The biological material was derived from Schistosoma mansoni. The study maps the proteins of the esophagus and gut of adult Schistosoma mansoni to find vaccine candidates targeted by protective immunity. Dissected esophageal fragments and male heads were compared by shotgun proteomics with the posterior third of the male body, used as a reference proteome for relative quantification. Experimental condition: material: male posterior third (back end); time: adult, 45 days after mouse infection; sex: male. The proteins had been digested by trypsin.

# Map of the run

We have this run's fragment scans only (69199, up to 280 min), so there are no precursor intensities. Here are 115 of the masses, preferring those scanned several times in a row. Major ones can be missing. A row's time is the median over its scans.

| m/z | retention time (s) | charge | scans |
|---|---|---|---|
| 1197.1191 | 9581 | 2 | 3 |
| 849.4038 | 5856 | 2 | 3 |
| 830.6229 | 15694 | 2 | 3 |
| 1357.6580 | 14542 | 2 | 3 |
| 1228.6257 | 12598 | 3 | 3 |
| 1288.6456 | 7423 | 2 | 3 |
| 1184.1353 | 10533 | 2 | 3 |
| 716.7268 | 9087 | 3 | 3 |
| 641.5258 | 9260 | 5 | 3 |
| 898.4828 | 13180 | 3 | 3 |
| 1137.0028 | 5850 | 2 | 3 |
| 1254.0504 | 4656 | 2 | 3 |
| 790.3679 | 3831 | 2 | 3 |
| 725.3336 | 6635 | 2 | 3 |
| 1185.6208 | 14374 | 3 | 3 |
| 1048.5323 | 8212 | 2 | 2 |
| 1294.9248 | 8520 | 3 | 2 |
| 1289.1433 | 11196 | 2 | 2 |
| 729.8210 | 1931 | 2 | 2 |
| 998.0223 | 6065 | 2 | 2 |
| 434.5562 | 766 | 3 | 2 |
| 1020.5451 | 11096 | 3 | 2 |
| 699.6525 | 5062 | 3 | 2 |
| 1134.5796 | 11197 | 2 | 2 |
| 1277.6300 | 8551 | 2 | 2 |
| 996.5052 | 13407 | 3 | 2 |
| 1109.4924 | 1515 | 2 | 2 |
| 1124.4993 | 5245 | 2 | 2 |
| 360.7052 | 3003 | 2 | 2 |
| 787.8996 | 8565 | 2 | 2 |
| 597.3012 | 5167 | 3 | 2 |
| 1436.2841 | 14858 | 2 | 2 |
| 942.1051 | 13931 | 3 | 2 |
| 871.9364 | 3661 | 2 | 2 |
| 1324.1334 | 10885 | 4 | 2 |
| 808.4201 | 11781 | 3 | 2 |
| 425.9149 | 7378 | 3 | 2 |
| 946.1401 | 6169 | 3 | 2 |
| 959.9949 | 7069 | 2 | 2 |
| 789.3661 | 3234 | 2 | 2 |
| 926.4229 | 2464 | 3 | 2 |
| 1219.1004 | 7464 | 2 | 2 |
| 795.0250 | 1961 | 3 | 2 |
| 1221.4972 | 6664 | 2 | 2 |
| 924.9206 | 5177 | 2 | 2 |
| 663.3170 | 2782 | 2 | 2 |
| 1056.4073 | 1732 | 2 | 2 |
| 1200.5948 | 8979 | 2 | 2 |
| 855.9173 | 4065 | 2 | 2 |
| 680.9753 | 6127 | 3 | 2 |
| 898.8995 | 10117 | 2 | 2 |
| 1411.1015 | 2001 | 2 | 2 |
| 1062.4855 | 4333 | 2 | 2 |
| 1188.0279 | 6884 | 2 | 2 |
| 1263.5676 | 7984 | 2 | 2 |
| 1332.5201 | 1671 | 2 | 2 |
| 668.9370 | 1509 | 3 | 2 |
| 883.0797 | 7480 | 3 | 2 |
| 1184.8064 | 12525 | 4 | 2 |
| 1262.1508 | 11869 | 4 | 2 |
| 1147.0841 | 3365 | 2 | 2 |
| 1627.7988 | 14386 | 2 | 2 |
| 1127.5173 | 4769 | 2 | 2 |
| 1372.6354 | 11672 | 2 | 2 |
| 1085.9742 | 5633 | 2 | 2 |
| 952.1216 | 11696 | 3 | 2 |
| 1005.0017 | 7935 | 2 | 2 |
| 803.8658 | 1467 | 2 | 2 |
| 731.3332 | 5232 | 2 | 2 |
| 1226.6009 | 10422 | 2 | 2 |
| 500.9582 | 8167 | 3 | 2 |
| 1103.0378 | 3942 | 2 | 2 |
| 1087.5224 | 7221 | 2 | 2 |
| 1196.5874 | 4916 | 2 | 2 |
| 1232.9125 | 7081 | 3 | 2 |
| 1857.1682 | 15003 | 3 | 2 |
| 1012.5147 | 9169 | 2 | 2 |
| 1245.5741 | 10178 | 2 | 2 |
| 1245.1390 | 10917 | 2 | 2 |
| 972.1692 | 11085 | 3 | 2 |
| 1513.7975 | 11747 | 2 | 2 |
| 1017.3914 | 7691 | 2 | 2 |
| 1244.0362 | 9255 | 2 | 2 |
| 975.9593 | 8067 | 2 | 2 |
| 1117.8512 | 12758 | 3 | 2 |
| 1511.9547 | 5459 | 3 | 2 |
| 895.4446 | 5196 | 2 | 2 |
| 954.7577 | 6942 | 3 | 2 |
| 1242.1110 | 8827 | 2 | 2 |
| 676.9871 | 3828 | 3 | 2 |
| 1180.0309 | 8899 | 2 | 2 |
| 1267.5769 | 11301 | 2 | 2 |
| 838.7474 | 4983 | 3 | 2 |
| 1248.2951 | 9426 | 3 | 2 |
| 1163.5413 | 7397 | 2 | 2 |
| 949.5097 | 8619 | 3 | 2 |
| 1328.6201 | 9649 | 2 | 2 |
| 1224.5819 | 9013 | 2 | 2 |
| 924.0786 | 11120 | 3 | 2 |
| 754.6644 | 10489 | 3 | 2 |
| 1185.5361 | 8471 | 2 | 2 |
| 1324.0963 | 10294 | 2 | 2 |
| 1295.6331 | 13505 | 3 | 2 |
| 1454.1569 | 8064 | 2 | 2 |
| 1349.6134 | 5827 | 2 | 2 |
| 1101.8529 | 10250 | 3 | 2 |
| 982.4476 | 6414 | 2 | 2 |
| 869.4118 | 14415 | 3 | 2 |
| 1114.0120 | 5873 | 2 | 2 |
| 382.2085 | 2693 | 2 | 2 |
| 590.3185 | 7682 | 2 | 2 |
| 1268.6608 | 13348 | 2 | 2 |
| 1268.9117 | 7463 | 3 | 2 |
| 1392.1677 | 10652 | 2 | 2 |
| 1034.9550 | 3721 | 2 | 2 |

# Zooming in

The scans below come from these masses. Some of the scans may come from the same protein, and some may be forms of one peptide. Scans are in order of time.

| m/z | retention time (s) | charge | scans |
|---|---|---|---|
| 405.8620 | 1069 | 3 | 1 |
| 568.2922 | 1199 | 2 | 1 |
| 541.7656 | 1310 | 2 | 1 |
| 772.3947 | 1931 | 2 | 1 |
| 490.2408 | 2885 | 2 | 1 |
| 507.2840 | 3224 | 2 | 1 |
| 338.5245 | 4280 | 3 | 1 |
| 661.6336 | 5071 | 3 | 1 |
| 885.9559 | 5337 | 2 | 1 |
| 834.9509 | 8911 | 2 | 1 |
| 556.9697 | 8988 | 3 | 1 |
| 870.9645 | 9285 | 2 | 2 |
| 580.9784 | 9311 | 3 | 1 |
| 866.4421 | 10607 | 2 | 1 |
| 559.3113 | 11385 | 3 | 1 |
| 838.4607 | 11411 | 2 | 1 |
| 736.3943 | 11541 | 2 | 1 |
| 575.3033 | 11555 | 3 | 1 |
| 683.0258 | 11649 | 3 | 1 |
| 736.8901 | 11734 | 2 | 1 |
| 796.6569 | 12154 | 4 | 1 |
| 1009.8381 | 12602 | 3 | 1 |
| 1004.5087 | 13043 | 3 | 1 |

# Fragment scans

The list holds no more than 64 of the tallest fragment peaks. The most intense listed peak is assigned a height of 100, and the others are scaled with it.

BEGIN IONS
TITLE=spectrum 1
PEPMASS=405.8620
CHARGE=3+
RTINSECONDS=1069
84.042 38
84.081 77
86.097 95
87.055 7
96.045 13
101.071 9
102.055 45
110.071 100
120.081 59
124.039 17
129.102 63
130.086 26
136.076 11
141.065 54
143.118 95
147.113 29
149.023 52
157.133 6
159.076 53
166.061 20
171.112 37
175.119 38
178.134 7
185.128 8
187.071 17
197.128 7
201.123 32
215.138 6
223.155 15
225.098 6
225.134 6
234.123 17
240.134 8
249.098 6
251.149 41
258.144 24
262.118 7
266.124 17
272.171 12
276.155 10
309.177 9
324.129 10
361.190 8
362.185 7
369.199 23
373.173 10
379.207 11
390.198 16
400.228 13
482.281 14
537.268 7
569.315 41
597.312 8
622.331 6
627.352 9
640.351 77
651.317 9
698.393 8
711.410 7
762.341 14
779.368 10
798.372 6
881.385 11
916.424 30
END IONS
Peptide candidates:
1. GELHQNFNEK | near certain
Assignments: 84.081 (K-17 immonium), 86.097 (L/I immonium), 87.055 (N immonium), 101.071 (Q immonium), 102.055 (E immonium), 110.071 (H immonium), 120.081 (F immonium), 129.102 (y1-18), 130.086 (y1-17), 147.113 (y1), 159.076 (a2), 187.071 (b2), 258.144 (y2-18), 276.155 (y2), 373.173 (y3-17), 379.207 (int LHQ), 390.198 (y3), 537.268 (y4), 762.341 (y6-17), 779.368 (y6), 916.424 (y7)

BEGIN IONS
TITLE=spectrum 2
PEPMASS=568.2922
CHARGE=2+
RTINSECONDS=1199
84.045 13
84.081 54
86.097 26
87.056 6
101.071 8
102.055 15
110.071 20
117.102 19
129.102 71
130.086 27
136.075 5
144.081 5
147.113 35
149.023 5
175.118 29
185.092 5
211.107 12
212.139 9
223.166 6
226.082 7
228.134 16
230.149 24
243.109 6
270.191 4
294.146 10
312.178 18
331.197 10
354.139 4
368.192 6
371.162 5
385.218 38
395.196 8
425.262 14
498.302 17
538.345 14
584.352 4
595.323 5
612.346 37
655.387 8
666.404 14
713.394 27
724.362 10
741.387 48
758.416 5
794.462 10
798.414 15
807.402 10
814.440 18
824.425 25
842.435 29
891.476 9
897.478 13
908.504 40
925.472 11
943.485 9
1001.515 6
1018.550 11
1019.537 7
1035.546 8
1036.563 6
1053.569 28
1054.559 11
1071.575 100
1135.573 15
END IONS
Peptide candidates:
1. RLDINETM(ox)K | near certain
Assignments: 84.045 (E-18 immonium), 84.081 (K-17 immonium), 86.097 (L/I immonium), 87.056 (N immonium), 102.055 (E immonium), 129.102 (y1-18), 130.086 (y1-17), 147.113 (y1), 230.149 (y2-64), 270.191 (b2), 294.146 (y2), 331.197 (y3-64), 368.192 (b3-17), 385.218 (b3), 395.196 (y3), 498.302 (b4), 584.352 (a5), 595.323 (b5-17), 612.346 (b5), 713.394 (a6), 724.362 (b6-17), 741.387 (b6), 814.440 (a7), 824.425 (b7-18), 842.435 (b7), 925.472 (b8-64), 1135.573 (p)
Probable second peptide in the scan: VQNQQLLHR, charge 2, m/z 568.32; its peaks: 175.118 (y1), 228.134 (b2), 312.178 (y2), 425.262 (y3), 538.345 (y4), 666.404 (y5), 794.462 (y6), 908.504 (y7), 1036.563 (y8)

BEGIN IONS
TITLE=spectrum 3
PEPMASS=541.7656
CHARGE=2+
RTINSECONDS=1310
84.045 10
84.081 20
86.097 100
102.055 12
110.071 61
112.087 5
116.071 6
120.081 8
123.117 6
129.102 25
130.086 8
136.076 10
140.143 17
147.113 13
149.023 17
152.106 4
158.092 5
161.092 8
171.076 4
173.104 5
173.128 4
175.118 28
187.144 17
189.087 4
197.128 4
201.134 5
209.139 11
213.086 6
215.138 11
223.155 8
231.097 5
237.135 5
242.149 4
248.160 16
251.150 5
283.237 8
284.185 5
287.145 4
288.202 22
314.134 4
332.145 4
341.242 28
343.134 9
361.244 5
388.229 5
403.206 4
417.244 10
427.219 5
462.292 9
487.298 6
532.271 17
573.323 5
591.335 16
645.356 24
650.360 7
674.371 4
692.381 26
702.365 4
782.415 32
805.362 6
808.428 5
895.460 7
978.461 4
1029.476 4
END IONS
Peptide candidates:
1. NGEHLDEIR | near certain
Assignments: 84.045 (E-18 immonium), 86.097 (L/I immonium), 102.055 (E immonium), 110.071 (H immonium), 112.087 (R-17 immonium), 158.092 (y1-17), 175.118 (y1), 288.202 (y2), 417.244 (y3), 532.271 (y4), 645.356 (y5), 782.415 (y6)

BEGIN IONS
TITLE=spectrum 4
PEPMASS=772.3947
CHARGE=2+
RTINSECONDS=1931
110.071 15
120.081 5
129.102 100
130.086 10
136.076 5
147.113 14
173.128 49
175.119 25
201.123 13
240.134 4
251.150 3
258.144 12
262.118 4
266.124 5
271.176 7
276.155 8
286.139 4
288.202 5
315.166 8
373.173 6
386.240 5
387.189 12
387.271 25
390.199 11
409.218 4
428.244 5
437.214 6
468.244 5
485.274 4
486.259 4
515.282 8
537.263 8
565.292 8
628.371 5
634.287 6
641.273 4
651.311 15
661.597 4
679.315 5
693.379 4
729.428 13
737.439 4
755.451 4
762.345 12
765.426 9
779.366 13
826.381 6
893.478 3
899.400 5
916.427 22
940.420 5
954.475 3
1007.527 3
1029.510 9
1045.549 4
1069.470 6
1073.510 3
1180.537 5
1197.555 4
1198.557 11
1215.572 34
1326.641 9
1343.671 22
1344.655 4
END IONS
Relative to scan 1, this peptide measures about 328.21 Da heavier. The peaks in common include scan 1's y1, y2, y3, y4, y6 and y7. Moved by the same mass: that scan's b2 to 515.282 (b5 here).
Peptide candidates:
1. SLKGELHQNFNEK | near certain
Assignments: 110.071 (H immonium), 120.081 (F immonium), 129.102 (y1-18), 130.086 (y1-17), 147.113 (y1), 173.128 (a2), 201.123 (b2), 251.150 (int LH), 258.144 (y2-18), 262.118 (int NF), 266.124 (int HQ), 276.155 (y2), 315.166 (int KGE), 373.173 (y3-17), 386.240 (b4), 390.199 (y3), 437.214 (int GELH), 515.282 (b5), 537.263 (y4), 628.371 (b6), 634.287 (y5-17), 651.311 (y5), 762.345 (y6-17), 765.426 (b7), 779.366 (y6), 893.478 (b8), 899.400 (y7-17), 916.427 (y7), 1007.527 (b9), 1029.510 (y8), 1197.555 (y10-18), 1198.557 (y10-17), 1215.572 (y10), 1326.641 (y11-17), 1343.671 (y11)

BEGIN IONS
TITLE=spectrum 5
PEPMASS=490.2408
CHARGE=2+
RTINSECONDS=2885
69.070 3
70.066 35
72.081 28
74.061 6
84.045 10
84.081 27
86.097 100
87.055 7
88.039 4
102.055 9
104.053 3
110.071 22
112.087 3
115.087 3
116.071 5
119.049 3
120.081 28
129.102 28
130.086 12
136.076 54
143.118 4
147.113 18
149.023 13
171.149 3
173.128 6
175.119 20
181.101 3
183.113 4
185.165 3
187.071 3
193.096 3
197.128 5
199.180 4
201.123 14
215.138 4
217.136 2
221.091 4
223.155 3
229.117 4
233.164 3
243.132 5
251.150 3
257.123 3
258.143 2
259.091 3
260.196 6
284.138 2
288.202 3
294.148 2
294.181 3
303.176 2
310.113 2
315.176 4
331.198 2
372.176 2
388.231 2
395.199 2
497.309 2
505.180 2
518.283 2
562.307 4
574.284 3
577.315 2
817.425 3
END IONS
Against scan 2, the neutral mass is about 156.10 Da lighter. The peaks in common include that scan's y1, y2 and y3. Shifted by that mass: that scan's b3 to 229.117 (b2 here).
Peptide candidates:
1. LDINETM(ox)K | very likely
Assignments: 74.061 (T immonium), 84.045 (E-18 immonium), 84.081 (K-17 immonium), 86.097 (L/I immonium), 87.055 (N immonium), 88.039 (D immonium), 102.055 (E immonium), 104.053 (M immonium), 129.102 (y1-18), 130.086 (y1-17), 147.113 (y1), 201.123 (a2), 229.117 (b2), 294.148 (y2), 331.198 (y3-64), 395.199 (y3), 574.284 (y5-64)

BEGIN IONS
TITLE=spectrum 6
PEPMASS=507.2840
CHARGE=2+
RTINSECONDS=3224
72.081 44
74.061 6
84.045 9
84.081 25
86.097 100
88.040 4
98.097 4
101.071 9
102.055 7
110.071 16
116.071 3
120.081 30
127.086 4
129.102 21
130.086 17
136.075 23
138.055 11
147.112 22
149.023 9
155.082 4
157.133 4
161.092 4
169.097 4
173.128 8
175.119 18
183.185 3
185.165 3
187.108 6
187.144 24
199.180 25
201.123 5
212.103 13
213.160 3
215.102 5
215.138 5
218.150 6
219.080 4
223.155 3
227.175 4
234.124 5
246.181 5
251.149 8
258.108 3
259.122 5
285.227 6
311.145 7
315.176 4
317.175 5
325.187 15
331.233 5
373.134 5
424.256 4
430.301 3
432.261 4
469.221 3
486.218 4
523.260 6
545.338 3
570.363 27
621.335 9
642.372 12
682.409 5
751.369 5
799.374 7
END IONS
Peptide candidates:
1. AM(ox)LHIWVK | near certain
Assignments: 72.081 (V immonium), 84.081 (K-17 immonium), 86.097 (L/I immonium), 110.071 (H immonium), 129.102 (y1-18), 130.086 (y1-17), 147.112 (y1), 155.082 (b2-64), 219.080 (b2), 246.181 (y2), 432.261 (y3), 469.221 (b4), 545.338 (y4), 682.409 (y5)

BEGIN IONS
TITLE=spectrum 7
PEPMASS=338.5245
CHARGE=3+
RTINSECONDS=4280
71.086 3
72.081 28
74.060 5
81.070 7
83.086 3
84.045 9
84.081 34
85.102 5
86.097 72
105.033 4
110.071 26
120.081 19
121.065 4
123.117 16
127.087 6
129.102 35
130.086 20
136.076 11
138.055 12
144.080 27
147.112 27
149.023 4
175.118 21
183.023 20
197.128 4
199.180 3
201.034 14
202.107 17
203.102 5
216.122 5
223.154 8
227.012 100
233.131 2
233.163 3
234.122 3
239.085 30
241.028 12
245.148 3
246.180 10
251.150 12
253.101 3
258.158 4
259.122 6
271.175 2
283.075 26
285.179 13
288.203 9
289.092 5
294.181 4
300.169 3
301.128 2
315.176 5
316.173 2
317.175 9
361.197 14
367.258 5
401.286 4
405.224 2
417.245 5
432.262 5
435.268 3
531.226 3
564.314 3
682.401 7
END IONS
Same neutral mass as scan 6, at another charge, but 18 min later. Recurring here: that scan's y1, y2, y3 and y5.
Peptide candidates:
1. AM(ox)LHIWVK | near certain
Assignments: 72.081 (V immonium), 74.060 (y1^2), 84.081 (K-17 immonium), 86.097 (L/I immonium), 110.071 (H immonium), 129.102 (y1-18), 130.086 (y1-17), 147.112 (y1), 246.180 (y2), 405.224 (b4-64), 432.262 (y3), 682.401 (y5)

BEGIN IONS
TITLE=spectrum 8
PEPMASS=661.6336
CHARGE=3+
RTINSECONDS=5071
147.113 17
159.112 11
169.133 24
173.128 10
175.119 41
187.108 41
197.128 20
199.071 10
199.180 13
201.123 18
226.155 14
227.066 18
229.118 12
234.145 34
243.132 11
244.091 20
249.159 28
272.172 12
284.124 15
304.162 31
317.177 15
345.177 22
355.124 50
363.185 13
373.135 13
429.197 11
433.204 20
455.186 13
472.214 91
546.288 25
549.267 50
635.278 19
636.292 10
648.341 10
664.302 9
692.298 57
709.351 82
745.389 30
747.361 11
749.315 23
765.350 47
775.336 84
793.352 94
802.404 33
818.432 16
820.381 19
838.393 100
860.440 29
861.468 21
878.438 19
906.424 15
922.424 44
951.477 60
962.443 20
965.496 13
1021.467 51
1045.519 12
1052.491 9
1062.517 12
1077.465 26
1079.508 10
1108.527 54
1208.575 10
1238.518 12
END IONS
Peptide candidates:
1. RAEDYGTIDC(cam)GPVWESK | near certain
Assignments: 147.113 (y1), 234.145 (y2), 345.177 (y3-18), 363.185 (y3), 455.186 (b4-17), 472.214 (b4), 549.267 (y4), 635.278 (b5), 648.341 (y5), 664.302 (a6), 692.298 (b6), 745.389 (y6), 765.350 (a7), 775.336 (b7-18), 793.352 (b7), 802.404 (y7), 878.438 (a8), 906.424 (b8), 962.443 (y8), 1021.467 (b9), 1077.465 (y9), 1238.518 (b11)
Probable second peptide in the scan: EDQLEYLEER, charge 2, m/z 662.31; its peaks: 175.119 (y1), 304.162 (y2), 373.135 (b3), 433.204 (y3), 546.288 (y4), 709.351 (y5), 838.393 (y6), 951.477 (y7)

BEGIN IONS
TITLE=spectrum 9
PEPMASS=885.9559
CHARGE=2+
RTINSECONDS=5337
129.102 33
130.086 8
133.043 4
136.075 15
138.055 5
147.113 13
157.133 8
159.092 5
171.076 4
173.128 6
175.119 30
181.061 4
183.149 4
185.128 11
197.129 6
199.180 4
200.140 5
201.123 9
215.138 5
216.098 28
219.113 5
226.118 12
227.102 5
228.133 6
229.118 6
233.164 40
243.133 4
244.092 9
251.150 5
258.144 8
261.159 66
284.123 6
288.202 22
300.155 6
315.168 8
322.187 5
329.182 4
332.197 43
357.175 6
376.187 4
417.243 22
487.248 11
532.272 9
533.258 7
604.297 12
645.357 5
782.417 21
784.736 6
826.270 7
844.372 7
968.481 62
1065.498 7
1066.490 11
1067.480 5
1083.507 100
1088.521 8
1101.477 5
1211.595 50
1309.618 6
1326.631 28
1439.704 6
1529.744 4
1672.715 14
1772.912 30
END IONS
Compared with scan 3, the neutral mass is about 688.38 Da heavier. Shared peaks include that scan's y1, y2, y3, y4, y5 and y6.
Peptide candidates:
1. FLAIDKN(deam)GEHLDEIR | near certain
Assignments: 157.133 (int LA-28), 175.119 (y1), 185.128 (int LA), 201.123 (int ID-28), 215.138 (int EI-28), 229.118 (int ID), 233.164 (a2), 243.133 (int EI), 251.150 (int HL), 261.159 (b2), 288.202 (y2), 300.155 (int AID), 332.197 (b3), 417.243 (y3), 532.272 (y4), 533.258 (y9-18^2), 645.357 (y5), 782.417 (y6), 968.481 (y8), 1065.498 (y9-18), 1066.490 (y9-17), 1083.507 (y9), 1211.595 (y10), 1326.631 (y11), 1439.704 (y12)

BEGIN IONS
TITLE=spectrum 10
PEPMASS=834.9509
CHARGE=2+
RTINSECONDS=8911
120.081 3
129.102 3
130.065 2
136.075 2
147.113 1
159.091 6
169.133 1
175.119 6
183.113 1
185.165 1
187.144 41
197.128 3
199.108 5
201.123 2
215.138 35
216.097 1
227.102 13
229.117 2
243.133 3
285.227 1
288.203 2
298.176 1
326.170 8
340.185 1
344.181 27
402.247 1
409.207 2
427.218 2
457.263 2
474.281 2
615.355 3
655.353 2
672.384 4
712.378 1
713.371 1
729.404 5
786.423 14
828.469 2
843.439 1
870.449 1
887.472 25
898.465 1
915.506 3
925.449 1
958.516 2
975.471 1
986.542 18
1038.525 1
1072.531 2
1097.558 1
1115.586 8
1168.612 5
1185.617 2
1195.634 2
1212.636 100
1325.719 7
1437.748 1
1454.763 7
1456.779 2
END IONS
Peptide candidates:
1. TIELPEVTGGPTWIR | near certain
Assignments: 159.091 (W immonium), 175.119 (y1), 183.113 (int VT-18), 187.144 (a2), 197.128 (b2-18), 199.108 (int PT), 201.123 (int VT), 215.138 (b2), 216.097 (int TGG), 227.102 (int PE), 229.117 (int EV), 243.133 (int IE), 288.203 (y2), 326.170 (b3-18), 340.185 (int ELP), 344.181 (b3), 427.218 (int PEVT), 457.263 (b4), 474.281 (y3), 655.353 (y5-17), 672.384 (y5), 712.378 (y6-17), 729.404 (y6), 786.423 (y7), 870.449 (y8-17), 887.472 (y8), 986.542 (y9), 1115.586 (y10), 1212.636 (y11), 1325.719 (y12), 1437.748 (y13-17), 1454.763 (y13)
Probable second peptide in the scan: LGVSANSVHGYVIGEHGDSSVAVWSNVNVAGVR, charge 4, m/z 834.92; its peaks: 402.247 (y4), 615.355 (y6), 828.469 (y8), 915.506 (y9)

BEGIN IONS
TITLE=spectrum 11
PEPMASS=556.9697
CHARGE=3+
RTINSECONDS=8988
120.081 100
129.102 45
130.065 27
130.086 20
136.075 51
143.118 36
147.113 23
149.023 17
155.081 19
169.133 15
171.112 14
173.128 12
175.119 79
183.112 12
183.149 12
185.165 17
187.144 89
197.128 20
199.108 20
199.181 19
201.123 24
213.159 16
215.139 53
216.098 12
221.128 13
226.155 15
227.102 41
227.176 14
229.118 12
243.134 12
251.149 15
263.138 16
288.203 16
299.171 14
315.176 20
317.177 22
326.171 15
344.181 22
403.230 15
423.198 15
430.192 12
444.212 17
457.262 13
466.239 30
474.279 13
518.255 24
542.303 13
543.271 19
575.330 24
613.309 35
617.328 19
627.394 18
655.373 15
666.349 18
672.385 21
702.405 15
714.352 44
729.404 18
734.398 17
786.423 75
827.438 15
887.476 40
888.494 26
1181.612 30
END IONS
Same neutral mass as scan 10, in a different charge state. Recurring here: scan 10's b4, y1, y2, y3, y5, y6, y7 and y8.
Peptide candidates:
1. TIELPEVTGGPTWIR | near certain
Assignments: 175.119 (y1), 187.144 (a2), 197.128 (b2-18), 215.139 (b2), 216.098 (int TGG), 288.203 (y2), 326.171 (b3-18), 344.181 (b3), 457.262 (b4), 474.279 (y3), 575.330 (y4), 672.385 (y5), 729.404 (y6), 786.423 (y7), 887.476 (y8)

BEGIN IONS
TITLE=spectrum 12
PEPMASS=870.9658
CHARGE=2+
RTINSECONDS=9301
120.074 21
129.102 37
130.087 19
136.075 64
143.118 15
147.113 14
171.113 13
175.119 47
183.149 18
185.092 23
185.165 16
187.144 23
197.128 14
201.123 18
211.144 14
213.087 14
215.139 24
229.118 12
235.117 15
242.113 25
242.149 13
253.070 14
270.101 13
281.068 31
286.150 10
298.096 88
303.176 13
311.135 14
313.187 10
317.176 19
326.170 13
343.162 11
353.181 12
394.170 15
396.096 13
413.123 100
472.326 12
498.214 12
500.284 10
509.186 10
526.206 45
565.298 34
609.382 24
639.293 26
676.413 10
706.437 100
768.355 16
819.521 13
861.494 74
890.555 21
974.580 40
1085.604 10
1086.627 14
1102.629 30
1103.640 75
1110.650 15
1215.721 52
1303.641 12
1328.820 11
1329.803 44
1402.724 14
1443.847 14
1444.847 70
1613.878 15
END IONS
Peptide candidates:
1. C(cam)HDLLQIGQFLIQR | near certain
Assignments: 175.119 (y1), 270.101 (a2), 286.150 (y2-17), 298.096 (b2), 303.176 (y2), 413.123 (b3), 498.214 (a4), 526.206 (b4), 639.293 (b5), 676.413 (y5), 861.494 (y7), 974.580 (y8), 1085.604 (y9-17), 1102.629 (y9), 1215.721 (y10), 1328.820 (y11), 1443.847 (y12)

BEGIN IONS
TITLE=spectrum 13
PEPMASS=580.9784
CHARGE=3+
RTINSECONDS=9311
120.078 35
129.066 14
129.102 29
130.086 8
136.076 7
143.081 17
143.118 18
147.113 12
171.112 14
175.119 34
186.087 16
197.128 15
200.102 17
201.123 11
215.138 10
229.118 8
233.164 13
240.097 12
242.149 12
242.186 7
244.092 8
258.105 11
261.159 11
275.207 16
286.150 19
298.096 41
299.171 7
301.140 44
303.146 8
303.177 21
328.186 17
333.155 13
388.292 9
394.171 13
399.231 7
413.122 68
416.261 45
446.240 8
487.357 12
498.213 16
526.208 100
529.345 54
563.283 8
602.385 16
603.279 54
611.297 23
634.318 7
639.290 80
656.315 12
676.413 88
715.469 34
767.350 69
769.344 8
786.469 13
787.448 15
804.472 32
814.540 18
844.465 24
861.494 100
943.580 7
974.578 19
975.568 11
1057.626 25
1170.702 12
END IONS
The same neutral mass as scan 12, in a different charge state and at about the same time. Shared peaks include scan 12's b3, b4, b5, y1, y2, y5, y7 and y8.
Peptide candidates:
1. C(cam)HDLLQIGQFLIQR | near certain
Assignments: 143.118 (int IG-28), 171.112 (int IG), 175.119 (y1), 186.087 (int GQ), 201.123 (int DL-28), 229.118 (int DL), 233.164 (int FL-28), 242.149 (int LQ), 261.159 (int FL), 286.150 (y2-17), 298.096 (b2), 299.171 (int QIG), 303.177 (y2), 333.155 (int GQF), 399.231 (y3-17), 413.122 (b3), 416.261 (y3), 446.240 (int IGQF), 498.213 (a4), 526.208 (b4), 529.345 (y4), 611.297 (a5), 639.290 (b5), 676.413 (y5), 767.350 (b6), 787.448 (y6-17), 804.472 (y6), 844.465 (y7-17), 861.494 (y7), 974.578 (y8)
Probable second peptide in the scan: AAGLEQLNEVLDVIKK, charge 3, m/z 580.67; its peaks: 143.081 (b2), 147.113 (y1), 200.102 (b3), 275.207 (y2), 388.292 (y3), 487.357 (y4), 602.385 (y5), 715.469 (y6), 814.540 (y7), 943.580 (y8), 1057.626 (y9), 1170.702 (y10)

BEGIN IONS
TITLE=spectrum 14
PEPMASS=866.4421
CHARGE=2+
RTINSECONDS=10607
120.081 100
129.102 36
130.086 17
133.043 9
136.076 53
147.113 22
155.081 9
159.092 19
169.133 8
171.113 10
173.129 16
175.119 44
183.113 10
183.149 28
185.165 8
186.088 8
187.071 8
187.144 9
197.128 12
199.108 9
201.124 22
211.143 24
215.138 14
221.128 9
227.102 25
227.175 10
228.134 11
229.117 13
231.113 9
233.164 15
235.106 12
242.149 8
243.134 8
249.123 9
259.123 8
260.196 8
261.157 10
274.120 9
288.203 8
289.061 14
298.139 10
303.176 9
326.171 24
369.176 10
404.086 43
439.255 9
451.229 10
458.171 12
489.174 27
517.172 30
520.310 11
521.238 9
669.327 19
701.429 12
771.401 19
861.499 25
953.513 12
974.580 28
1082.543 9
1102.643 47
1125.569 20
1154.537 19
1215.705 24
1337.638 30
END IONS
Compared with scan 13, the neutral mass is about 9.04 Da lighter. Shared peaks include that scan's y1, y2, y7 and y8. Shifted by that mass: scan 13's b2 to 289.061, b3 to 404.086, b4 to 517.172.
Peptide candidates:
1. C(triox)HDLLQIGQFLIQR | very likely
Assignments: 120.081 (F immonium), 175.119 (y1), 289.061 (b2), 303.176 (y2), 404.086 (b3), 489.174 (a4), 517.172 (b4), 861.499 (y7), 974.580 (y8), 1102.643 (y9), 1215.705 (y10)

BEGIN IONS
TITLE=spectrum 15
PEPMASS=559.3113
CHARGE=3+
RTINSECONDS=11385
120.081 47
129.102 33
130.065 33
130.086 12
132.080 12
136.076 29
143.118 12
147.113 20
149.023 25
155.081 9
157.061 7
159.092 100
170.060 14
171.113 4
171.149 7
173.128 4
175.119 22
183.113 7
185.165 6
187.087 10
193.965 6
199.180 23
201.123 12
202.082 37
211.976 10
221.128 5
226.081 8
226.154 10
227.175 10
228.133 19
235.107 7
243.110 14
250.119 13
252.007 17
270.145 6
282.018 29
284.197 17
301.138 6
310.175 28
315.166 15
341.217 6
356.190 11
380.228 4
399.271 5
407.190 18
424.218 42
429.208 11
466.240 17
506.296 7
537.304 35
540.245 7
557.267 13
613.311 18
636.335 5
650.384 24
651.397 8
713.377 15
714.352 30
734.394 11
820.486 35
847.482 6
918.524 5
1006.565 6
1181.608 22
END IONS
Peptide candidates:
1. SNINQLWGLLINYK | near certain
Assignments: 129.102 (y1-18), 130.086 (y1-17), 136.076 (Y immonium), 143.118 (int GL-28), 147.113 (y1), 159.092 (W immonium), 171.113 (int GL), 199.180 (int LL-28), 202.082 (b2), 227.175 (int LL), 228.133 (int NI), 243.110 (int NQ), 284.197 (int GLL), 310.175 (y2), 315.166 (b3), 341.217 (int LIN), 356.190 (int INQ), 407.190 (y3-17), 424.218 (y3), 429.208 (b4), 537.304 (y4), 540.245 (b5-17), 557.267 (b5), 650.384 (y5), 820.486 (y7), 1006.565 (y8)

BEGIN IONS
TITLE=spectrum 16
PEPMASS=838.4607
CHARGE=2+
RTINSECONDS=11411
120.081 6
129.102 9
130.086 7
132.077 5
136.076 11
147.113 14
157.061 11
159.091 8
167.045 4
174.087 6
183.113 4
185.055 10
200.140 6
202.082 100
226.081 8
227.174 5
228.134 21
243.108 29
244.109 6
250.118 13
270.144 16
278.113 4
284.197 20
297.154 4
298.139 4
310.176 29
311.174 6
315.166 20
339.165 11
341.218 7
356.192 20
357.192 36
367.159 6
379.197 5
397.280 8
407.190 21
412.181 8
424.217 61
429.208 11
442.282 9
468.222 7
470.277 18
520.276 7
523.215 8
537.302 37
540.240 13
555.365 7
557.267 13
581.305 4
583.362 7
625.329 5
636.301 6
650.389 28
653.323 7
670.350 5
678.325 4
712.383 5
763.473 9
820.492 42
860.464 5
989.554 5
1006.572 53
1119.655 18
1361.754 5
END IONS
The same neutral mass as scan 15, at another charge and at about the same time. The peaks in common include that scan's b5, y1, y2, y3, y4, y5, y7 and y8.
Peptide candidates:
1. SNINQLWGLLINYK | near certain
Assignments: 129.102 (y1-18), 130.086 (y1-17), 136.076 (Y immonium), 147.113 (y1), 159.091 (W immonium), 174.087 (a2), 185.055 (b2-17), 200.140 (int NI-28), 202.082 (b2), 227.174 (int LL), 228.134 (int NI), 243.108 (int NQ), 244.109 (int WG), 250.118 (int NY-28), 278.113 (int NY), 284.197 (int GLL), 297.154 (b3-18), 298.139 (b3-17), 310.176 (y2), 315.166 (b3), 341.218 (int LIN), 356.192 (int INQ), 357.192 (int LWG), 397.280 (int GLLI), 407.190 (y3-17), 412.181 (b4-17), 424.217 (y3), 429.208 (b4), 470.277 (int LWGL), 520.276 (y4-17), 537.302 (y4), 540.240 (b5-17), 557.267 (b5), 650.389 (y5), 653.323 (b6-17), 670.350 (b6), 763.473 (y6), 820.492 (y7), 1006.572 (y8), 1119.655 (y9), 1361.754 (y11)

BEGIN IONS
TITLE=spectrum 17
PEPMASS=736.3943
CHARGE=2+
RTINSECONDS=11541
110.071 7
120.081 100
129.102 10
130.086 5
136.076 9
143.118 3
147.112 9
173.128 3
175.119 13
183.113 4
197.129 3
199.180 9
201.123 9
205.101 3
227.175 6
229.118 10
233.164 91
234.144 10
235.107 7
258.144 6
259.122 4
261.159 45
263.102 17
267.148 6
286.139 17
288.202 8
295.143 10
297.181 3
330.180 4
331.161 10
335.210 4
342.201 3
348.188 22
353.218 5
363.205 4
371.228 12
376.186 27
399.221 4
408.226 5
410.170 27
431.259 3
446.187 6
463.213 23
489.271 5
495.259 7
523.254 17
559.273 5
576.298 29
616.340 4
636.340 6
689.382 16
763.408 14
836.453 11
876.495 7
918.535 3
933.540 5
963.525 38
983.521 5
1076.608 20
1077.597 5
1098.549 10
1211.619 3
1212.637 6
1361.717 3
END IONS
Peptide candidates:
1. IFIDFFILDNSK | near certain
Assignments: 120.081 (F immonium), 129.102 (y1-18), 130.086 (y1-17), 147.112 (y1), 199.180 (int IL-28), 201.123 (int ID-28), 227.175 (int IL), 229.118 (int ID), 233.164 (a2), 234.144 (y2), 235.107 (int DF-28), 261.159 (b2), 263.102 (int DF), 267.148 (int FF-28), 295.143 (int FF), 330.180 (y3-18), 331.161 (y3-17), 342.201 (int ILD), 348.188 (y3), 376.186 (int FID), 408.226 (int FFI), 410.170 (int DFF), 446.187 (y4-17), 463.213 (y4), 489.271 (b4), 523.254 (int FIDF), 559.273 (y5-17), 576.298 (y5), 636.340 (b5), 689.382 (y6), 836.453 (y7), 983.521 (y8), 1098.549 (y9), 1211.619 (y10)

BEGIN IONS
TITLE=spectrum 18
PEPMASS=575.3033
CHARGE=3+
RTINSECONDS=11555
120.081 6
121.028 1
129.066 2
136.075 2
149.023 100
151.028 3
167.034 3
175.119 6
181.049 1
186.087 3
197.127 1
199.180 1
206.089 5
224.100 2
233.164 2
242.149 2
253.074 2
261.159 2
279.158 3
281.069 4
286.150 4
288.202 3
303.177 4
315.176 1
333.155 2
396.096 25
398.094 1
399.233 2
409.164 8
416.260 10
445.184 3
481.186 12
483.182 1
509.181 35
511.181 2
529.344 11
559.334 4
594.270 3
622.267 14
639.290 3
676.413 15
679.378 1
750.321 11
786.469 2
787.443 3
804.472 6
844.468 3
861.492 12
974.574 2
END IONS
Compared with scan 13, this peptide measures about 17.03 Da lighter. Recurring here: scan 13's y1, y2, y3, y4, y5, y6, y7 and y8. Moved by the same mass: scan 13's b2 to 281.069, b3 to 396.096, b4 to 509.181, b5 to 622.267, b6 to 750.321.
Peptide candidates:
1. C(pyrocam)HDLLQIGQFLIQR | likely
Assignments: 120.081 (F immonium), 175.119 (y1), 186.087 (int GQ), 233.164 (int FL-28), 242.149 (int LQ), 253.074 (a2), 261.159 (int FL), 281.069 (b2), 286.150 (y2-17), 303.177 (y2), 333.155 (int GQF), 396.096 (b3), 399.233 (y3-17), 416.260 (y3), 481.186 (a4), 509.181 (b4), 529.344 (y4), 594.270 (a5), 622.267 (b5), 676.413 (y5), 750.321 (b6), 787.443 (y6-17), 804.472 (y6), 844.468 (y7-17), 861.492 (y7), 974.574 (y8)

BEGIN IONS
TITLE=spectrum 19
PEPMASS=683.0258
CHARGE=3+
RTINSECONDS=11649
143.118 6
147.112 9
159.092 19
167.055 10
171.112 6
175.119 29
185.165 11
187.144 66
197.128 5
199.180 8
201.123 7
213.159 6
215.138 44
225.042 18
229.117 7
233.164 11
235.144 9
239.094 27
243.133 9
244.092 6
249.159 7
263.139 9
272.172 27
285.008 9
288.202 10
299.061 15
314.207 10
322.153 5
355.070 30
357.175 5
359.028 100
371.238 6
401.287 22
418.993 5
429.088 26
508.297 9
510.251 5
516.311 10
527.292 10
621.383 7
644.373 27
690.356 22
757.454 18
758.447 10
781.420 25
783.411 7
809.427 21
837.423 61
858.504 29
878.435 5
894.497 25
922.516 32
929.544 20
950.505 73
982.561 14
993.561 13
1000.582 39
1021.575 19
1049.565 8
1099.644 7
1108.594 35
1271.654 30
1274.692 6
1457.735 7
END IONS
Peptide candidates:
1. TLVYLWYDVIC(cam)IHVPR | very likely
Assignments: 159.092 (W immonium), 175.119 (y1), 187.144 (a2), 197.128 (b2-18), 215.138 (b2), 272.172 (y2), 314.207 (b3), 371.238 (y3), 508.297 (y4), 510.251 (int C(cam)IHV), 621.383 (y5), 781.420 (y6), 894.497 (y7), 993.561 (y8), 1108.594 (y9), 1271.654 (y10), 1457.735 (y11)
Probable second peptide in the scan: LRQEYFLVAATLQDIIR, charge 3, m/z 683.72; its peaks: 288.202 (y2), 401.287 (y3), 516.311 (y4), 527.292 (b4), 644.373 (y5), 690.356 (b5), 757.454 (y6), 837.423 (b6), 858.504 (y7), 929.544 (y8), 950.505 (b7), 1000.582 (y9), 1099.644 (y10)

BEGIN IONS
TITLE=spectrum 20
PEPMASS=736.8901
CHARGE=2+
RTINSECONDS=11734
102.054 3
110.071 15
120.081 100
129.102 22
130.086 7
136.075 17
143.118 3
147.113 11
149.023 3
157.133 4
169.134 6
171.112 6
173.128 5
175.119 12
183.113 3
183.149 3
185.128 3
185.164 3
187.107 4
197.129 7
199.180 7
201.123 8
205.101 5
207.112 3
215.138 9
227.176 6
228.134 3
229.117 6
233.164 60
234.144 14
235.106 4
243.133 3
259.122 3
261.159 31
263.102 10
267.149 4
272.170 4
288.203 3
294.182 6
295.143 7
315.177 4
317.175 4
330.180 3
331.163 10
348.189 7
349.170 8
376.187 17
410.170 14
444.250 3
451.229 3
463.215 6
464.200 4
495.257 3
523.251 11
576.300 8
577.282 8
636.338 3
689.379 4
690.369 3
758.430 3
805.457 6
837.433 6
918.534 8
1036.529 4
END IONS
Against scan 17, this peptide measures about 0.99 Da heavier. The peaks in common include that scan's b2, b5, y1 and y2. Shifted by that mass: that scan's y3 to 349.170, y4 to 464.200, y5 to 577.282, y6 to 690.369, y7 to 837.433.
Peptide candidates:
1. IFIDFFILDN(deam)SK | likely
2. IFIDFFILDNSK at M+1 | long shot
The extra dalton could be deamidation or an isotope peak.
Assignments, assuming the first: 120.081 (F immonium), 129.102 (y1-18), 130.086 (y1-17), 147.113 (y1), 199.180 (int IL-28), 201.123 (int ID-28), 227.176 (int IL), 229.117 (int ID), 233.164 (a2), 234.144 (y2), 235.106 (int DF-28), 261.159 (b2), 263.102 (int DF), 267.149 (int FF-28), 295.143 (int FF), 331.163 (y3-18), 349.170 (y3), 376.187 (int FID), 410.170 (int DFF), 464.200 (y4), 523.251 (int FIDF), 577.282 (y5), 636.338 (b5), 690.369 (y6), 837.433 (y7)

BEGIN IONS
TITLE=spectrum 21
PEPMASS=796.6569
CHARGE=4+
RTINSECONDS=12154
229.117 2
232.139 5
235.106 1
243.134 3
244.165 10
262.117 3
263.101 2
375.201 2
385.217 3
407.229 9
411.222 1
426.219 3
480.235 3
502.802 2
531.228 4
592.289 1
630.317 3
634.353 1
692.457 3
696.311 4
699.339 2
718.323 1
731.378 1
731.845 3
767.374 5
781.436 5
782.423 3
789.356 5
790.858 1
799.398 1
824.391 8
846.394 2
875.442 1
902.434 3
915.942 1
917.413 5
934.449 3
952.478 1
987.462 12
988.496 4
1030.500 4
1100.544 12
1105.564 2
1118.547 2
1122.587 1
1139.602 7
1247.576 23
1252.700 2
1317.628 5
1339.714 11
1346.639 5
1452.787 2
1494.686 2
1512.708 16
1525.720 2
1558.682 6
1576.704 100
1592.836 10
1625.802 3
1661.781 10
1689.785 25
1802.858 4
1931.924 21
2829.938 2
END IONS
Peptide candidates:
1. RLDTSGHGYLM(ox)VDDILEIGTSLFNIYPK | near certain
Assignments: 229.117 (int LD), 243.134 (int LE), 244.165 (y2), 262.117 (int FN), 375.201 (int LFN), 385.217 (b3), 407.229 (y3), 630.317 (b6), 634.353 (y5), 767.374 (b7), 781.436 (y6), 824.391 (b8), 987.462 (b9), 1100.544 (b10), 1122.587 (y10-17), 1139.602 (y10), 1247.576 (b11), 1252.700 (y11), 1346.639 (b12), 1512.708 (b14-64), 1558.682 (b14-18), 1576.704 (b14), 1661.781 (a15), 1689.785 (b15), 1802.858 (b16), 1931.924 (b17)

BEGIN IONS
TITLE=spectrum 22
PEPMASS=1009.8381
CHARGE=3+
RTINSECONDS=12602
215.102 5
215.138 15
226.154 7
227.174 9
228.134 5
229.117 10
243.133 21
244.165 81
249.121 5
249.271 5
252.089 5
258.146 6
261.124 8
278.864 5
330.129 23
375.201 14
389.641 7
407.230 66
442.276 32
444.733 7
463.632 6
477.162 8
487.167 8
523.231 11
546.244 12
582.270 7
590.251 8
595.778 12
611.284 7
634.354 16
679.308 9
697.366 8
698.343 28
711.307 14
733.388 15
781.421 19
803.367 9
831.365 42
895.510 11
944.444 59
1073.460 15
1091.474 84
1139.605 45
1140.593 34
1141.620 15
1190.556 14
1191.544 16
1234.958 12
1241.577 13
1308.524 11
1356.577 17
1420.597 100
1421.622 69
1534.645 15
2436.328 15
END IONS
Against scan 21, this peptide measures about 156.11 Da lighter. The peaks in common include that scan's y2, y3, y5, y6 and y10. Moved by the same mass: scan 21's b3 to 229.117 (b2 here), b9 to 831.365 (b8 here), b10 to 944.444 (b9 here), b11 to 1091.474 (b10 here), b12 to 1190.556 (b11 here).
Peptide candidates:
1. LDTSGHGYLM(ox)VDDILEIGTSLFNIYPK | very likely
Assignments: 215.102 (int VD), 215.138 (int LE-28), 226.154 (y2-18), 227.174 (int IL), 228.134 (int NI), 229.117 (b2), 243.133 (int LE), 244.165 (y2), 261.124 (int LM(ox)), 330.129 (int VDD), 375.201 (int LFN), 407.230 (y3), 477.162 (int M(ox)VDD), 546.244 (b10^2), 595.778 (b11^2), 634.354 (y5), 781.421 (y6), 803.367 (a8), 831.365 (b8), 944.444 (b9), 1073.460 (b10-18), 1091.474 (b10), 1139.605 (y10), 1190.556 (b11), 1241.577 (b12-64), 1420.597 (b13)

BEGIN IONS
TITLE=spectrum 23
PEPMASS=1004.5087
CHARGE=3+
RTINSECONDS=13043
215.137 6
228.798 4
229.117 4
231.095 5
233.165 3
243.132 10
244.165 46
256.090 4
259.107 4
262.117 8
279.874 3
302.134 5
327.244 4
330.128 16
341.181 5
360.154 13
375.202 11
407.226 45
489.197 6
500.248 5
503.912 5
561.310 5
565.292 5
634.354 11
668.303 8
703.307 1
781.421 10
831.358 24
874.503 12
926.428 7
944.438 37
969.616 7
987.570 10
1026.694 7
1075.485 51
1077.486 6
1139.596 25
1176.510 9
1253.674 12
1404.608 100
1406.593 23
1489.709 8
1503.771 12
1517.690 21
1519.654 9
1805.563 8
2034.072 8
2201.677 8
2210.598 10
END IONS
Relative to scan 22, the neutral mass is about 15.99 Da lighter. The peaks in common include that scan's b2, b8, b9, y2, y3, y5, y6 and y10. Moved by the same mass: scan 22's b10 to 1075.485, b13 to 1404.608.
Peptide candidates:
1. LDTSGHGYLMVDDILEIGTSLFNIYPK | very likely
Assignments: 215.137 (int LE-28), 229.117 (b2), 243.132 (int LE), 244.165 (y2), 262.117 (int FN), 330.128 (int VDD), 375.202 (int LFN), 407.226 (y3), 634.354 (y5), 668.303 (b7), 781.421 (y6), 831.358 (b8), 926.428 (b9-18), 944.438 (b9), 1075.485 (b10), 1139.596 (y10), 1404.608 (b13), 1517.690 (b14)

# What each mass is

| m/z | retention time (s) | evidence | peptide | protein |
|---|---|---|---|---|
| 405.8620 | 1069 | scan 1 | GELHQNFNEK | EF-hand domain-containing protein (A0A5K4FCA5) |
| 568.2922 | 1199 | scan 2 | RLDINETM(ox)K | EF-hand domain-containing protein (A0A5K4FCA5) |
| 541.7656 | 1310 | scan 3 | NGEHLDEIR | EF-hand domain-containing protein (A0A5K4FCA5) |
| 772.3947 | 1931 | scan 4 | SLKGELHQNFNEK | EF-hand domain-containing protein (A0A5K4FCA5) |
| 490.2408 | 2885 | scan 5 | LDINETM(ox)K | EF-hand domain-containing protein (A0A5K4FCA5) |
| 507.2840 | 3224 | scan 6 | AM(ox)LHIWVK | EF-hand domain-containing protein (A0A5K4FCA5) |
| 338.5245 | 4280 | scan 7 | AM(ox)LHIWVK | EF-hand domain-containing protein (A0A5K4FCA5) |
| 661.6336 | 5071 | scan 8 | RAEDYGTIDC(cam)GPVWESK | EF-hand domain-containing protein (A0A5K4FCA5) |
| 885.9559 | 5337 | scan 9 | FLAIDKN(deam)GEHLDEIR | EF-hand domain-containing protein (A0A5K4FCA5) |
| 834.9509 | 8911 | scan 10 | TIELPEVTGGPTWIR | EF-hand domain-containing protein (A0A5K4FCA5) |
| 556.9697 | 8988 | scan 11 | TIELPEVTGGPTWIR | EF-hand domain-containing protein (A0A5K4FCA5) |
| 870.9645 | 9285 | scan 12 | C(cam)HDLLQIGQFLIQR | EF-hand domain-containing protein (A0A5K4FCA5) |
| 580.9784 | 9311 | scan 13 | C(cam)HDLLQIGQFLIQR | EF-hand domain-containing protein (A0A5K4FCA5) |
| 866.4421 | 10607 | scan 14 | C(triox)HDLLQIGQFLIQR | EF-hand domain-containing protein (A0A5K4FCA5) |
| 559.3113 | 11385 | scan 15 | SNINQLWGLLINYK | EF-hand domain-containing protein (A0A5K4FCA5) |
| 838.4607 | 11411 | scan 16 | SNINQLWGLLINYK | EF-hand domain-containing protein (A0A5K4FCA5) |
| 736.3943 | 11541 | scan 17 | IFIDFFILDNSK | EF-hand domain-containing protein (A0A5K4FCA5) |
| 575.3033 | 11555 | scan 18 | C(pyrocam)HDLLQIGQFLIQR (uncertain) | EF-hand domain-containing protein (A0A5K4FCA5), if the peptide is right |
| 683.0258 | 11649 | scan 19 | TLVYLWYDVIC(cam)IHVPR | EF-hand domain-containing protein (A0A5K4FCA5) |
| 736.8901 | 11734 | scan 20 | IFIDFFILDN(deam)SK (uncertain) | EF-hand domain-containing protein (A0A5K4FCA5), if the peptide is right |
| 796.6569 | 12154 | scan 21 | RLDTSGHGYLM(ox)VDDILEIGTSLFNIYPK | EF-hand domain-containing protein (A0A5K4FCA5) |
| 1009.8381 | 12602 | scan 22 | LDTSGHGYLM(ox)VDDILEIGTSLFNIYPK | EF-hand domain-containing protein (A0A5K4FCA5) |
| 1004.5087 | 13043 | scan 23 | LDTSGHGYLMVDDILEIGTSLFNIYPK | EF-hand domain-containing protein (A0A5K4FCA5) |

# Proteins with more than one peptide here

- Scans 1, 2, 3, 4, 5, 6, 7, 8, 9, 10, 11, 12, 13, 14, 15, 16, 17, 19, 21, 22 and 23: 15 peptides of EF-hand domain-containing protein (A0A5K4FCA5). These scans cover residues 2-16, 24-51, 63-78, 98-110, 167-209, 216-224, 227-240 and 254-276 of its 386 residues. Scans 18 and 20 may belong here too.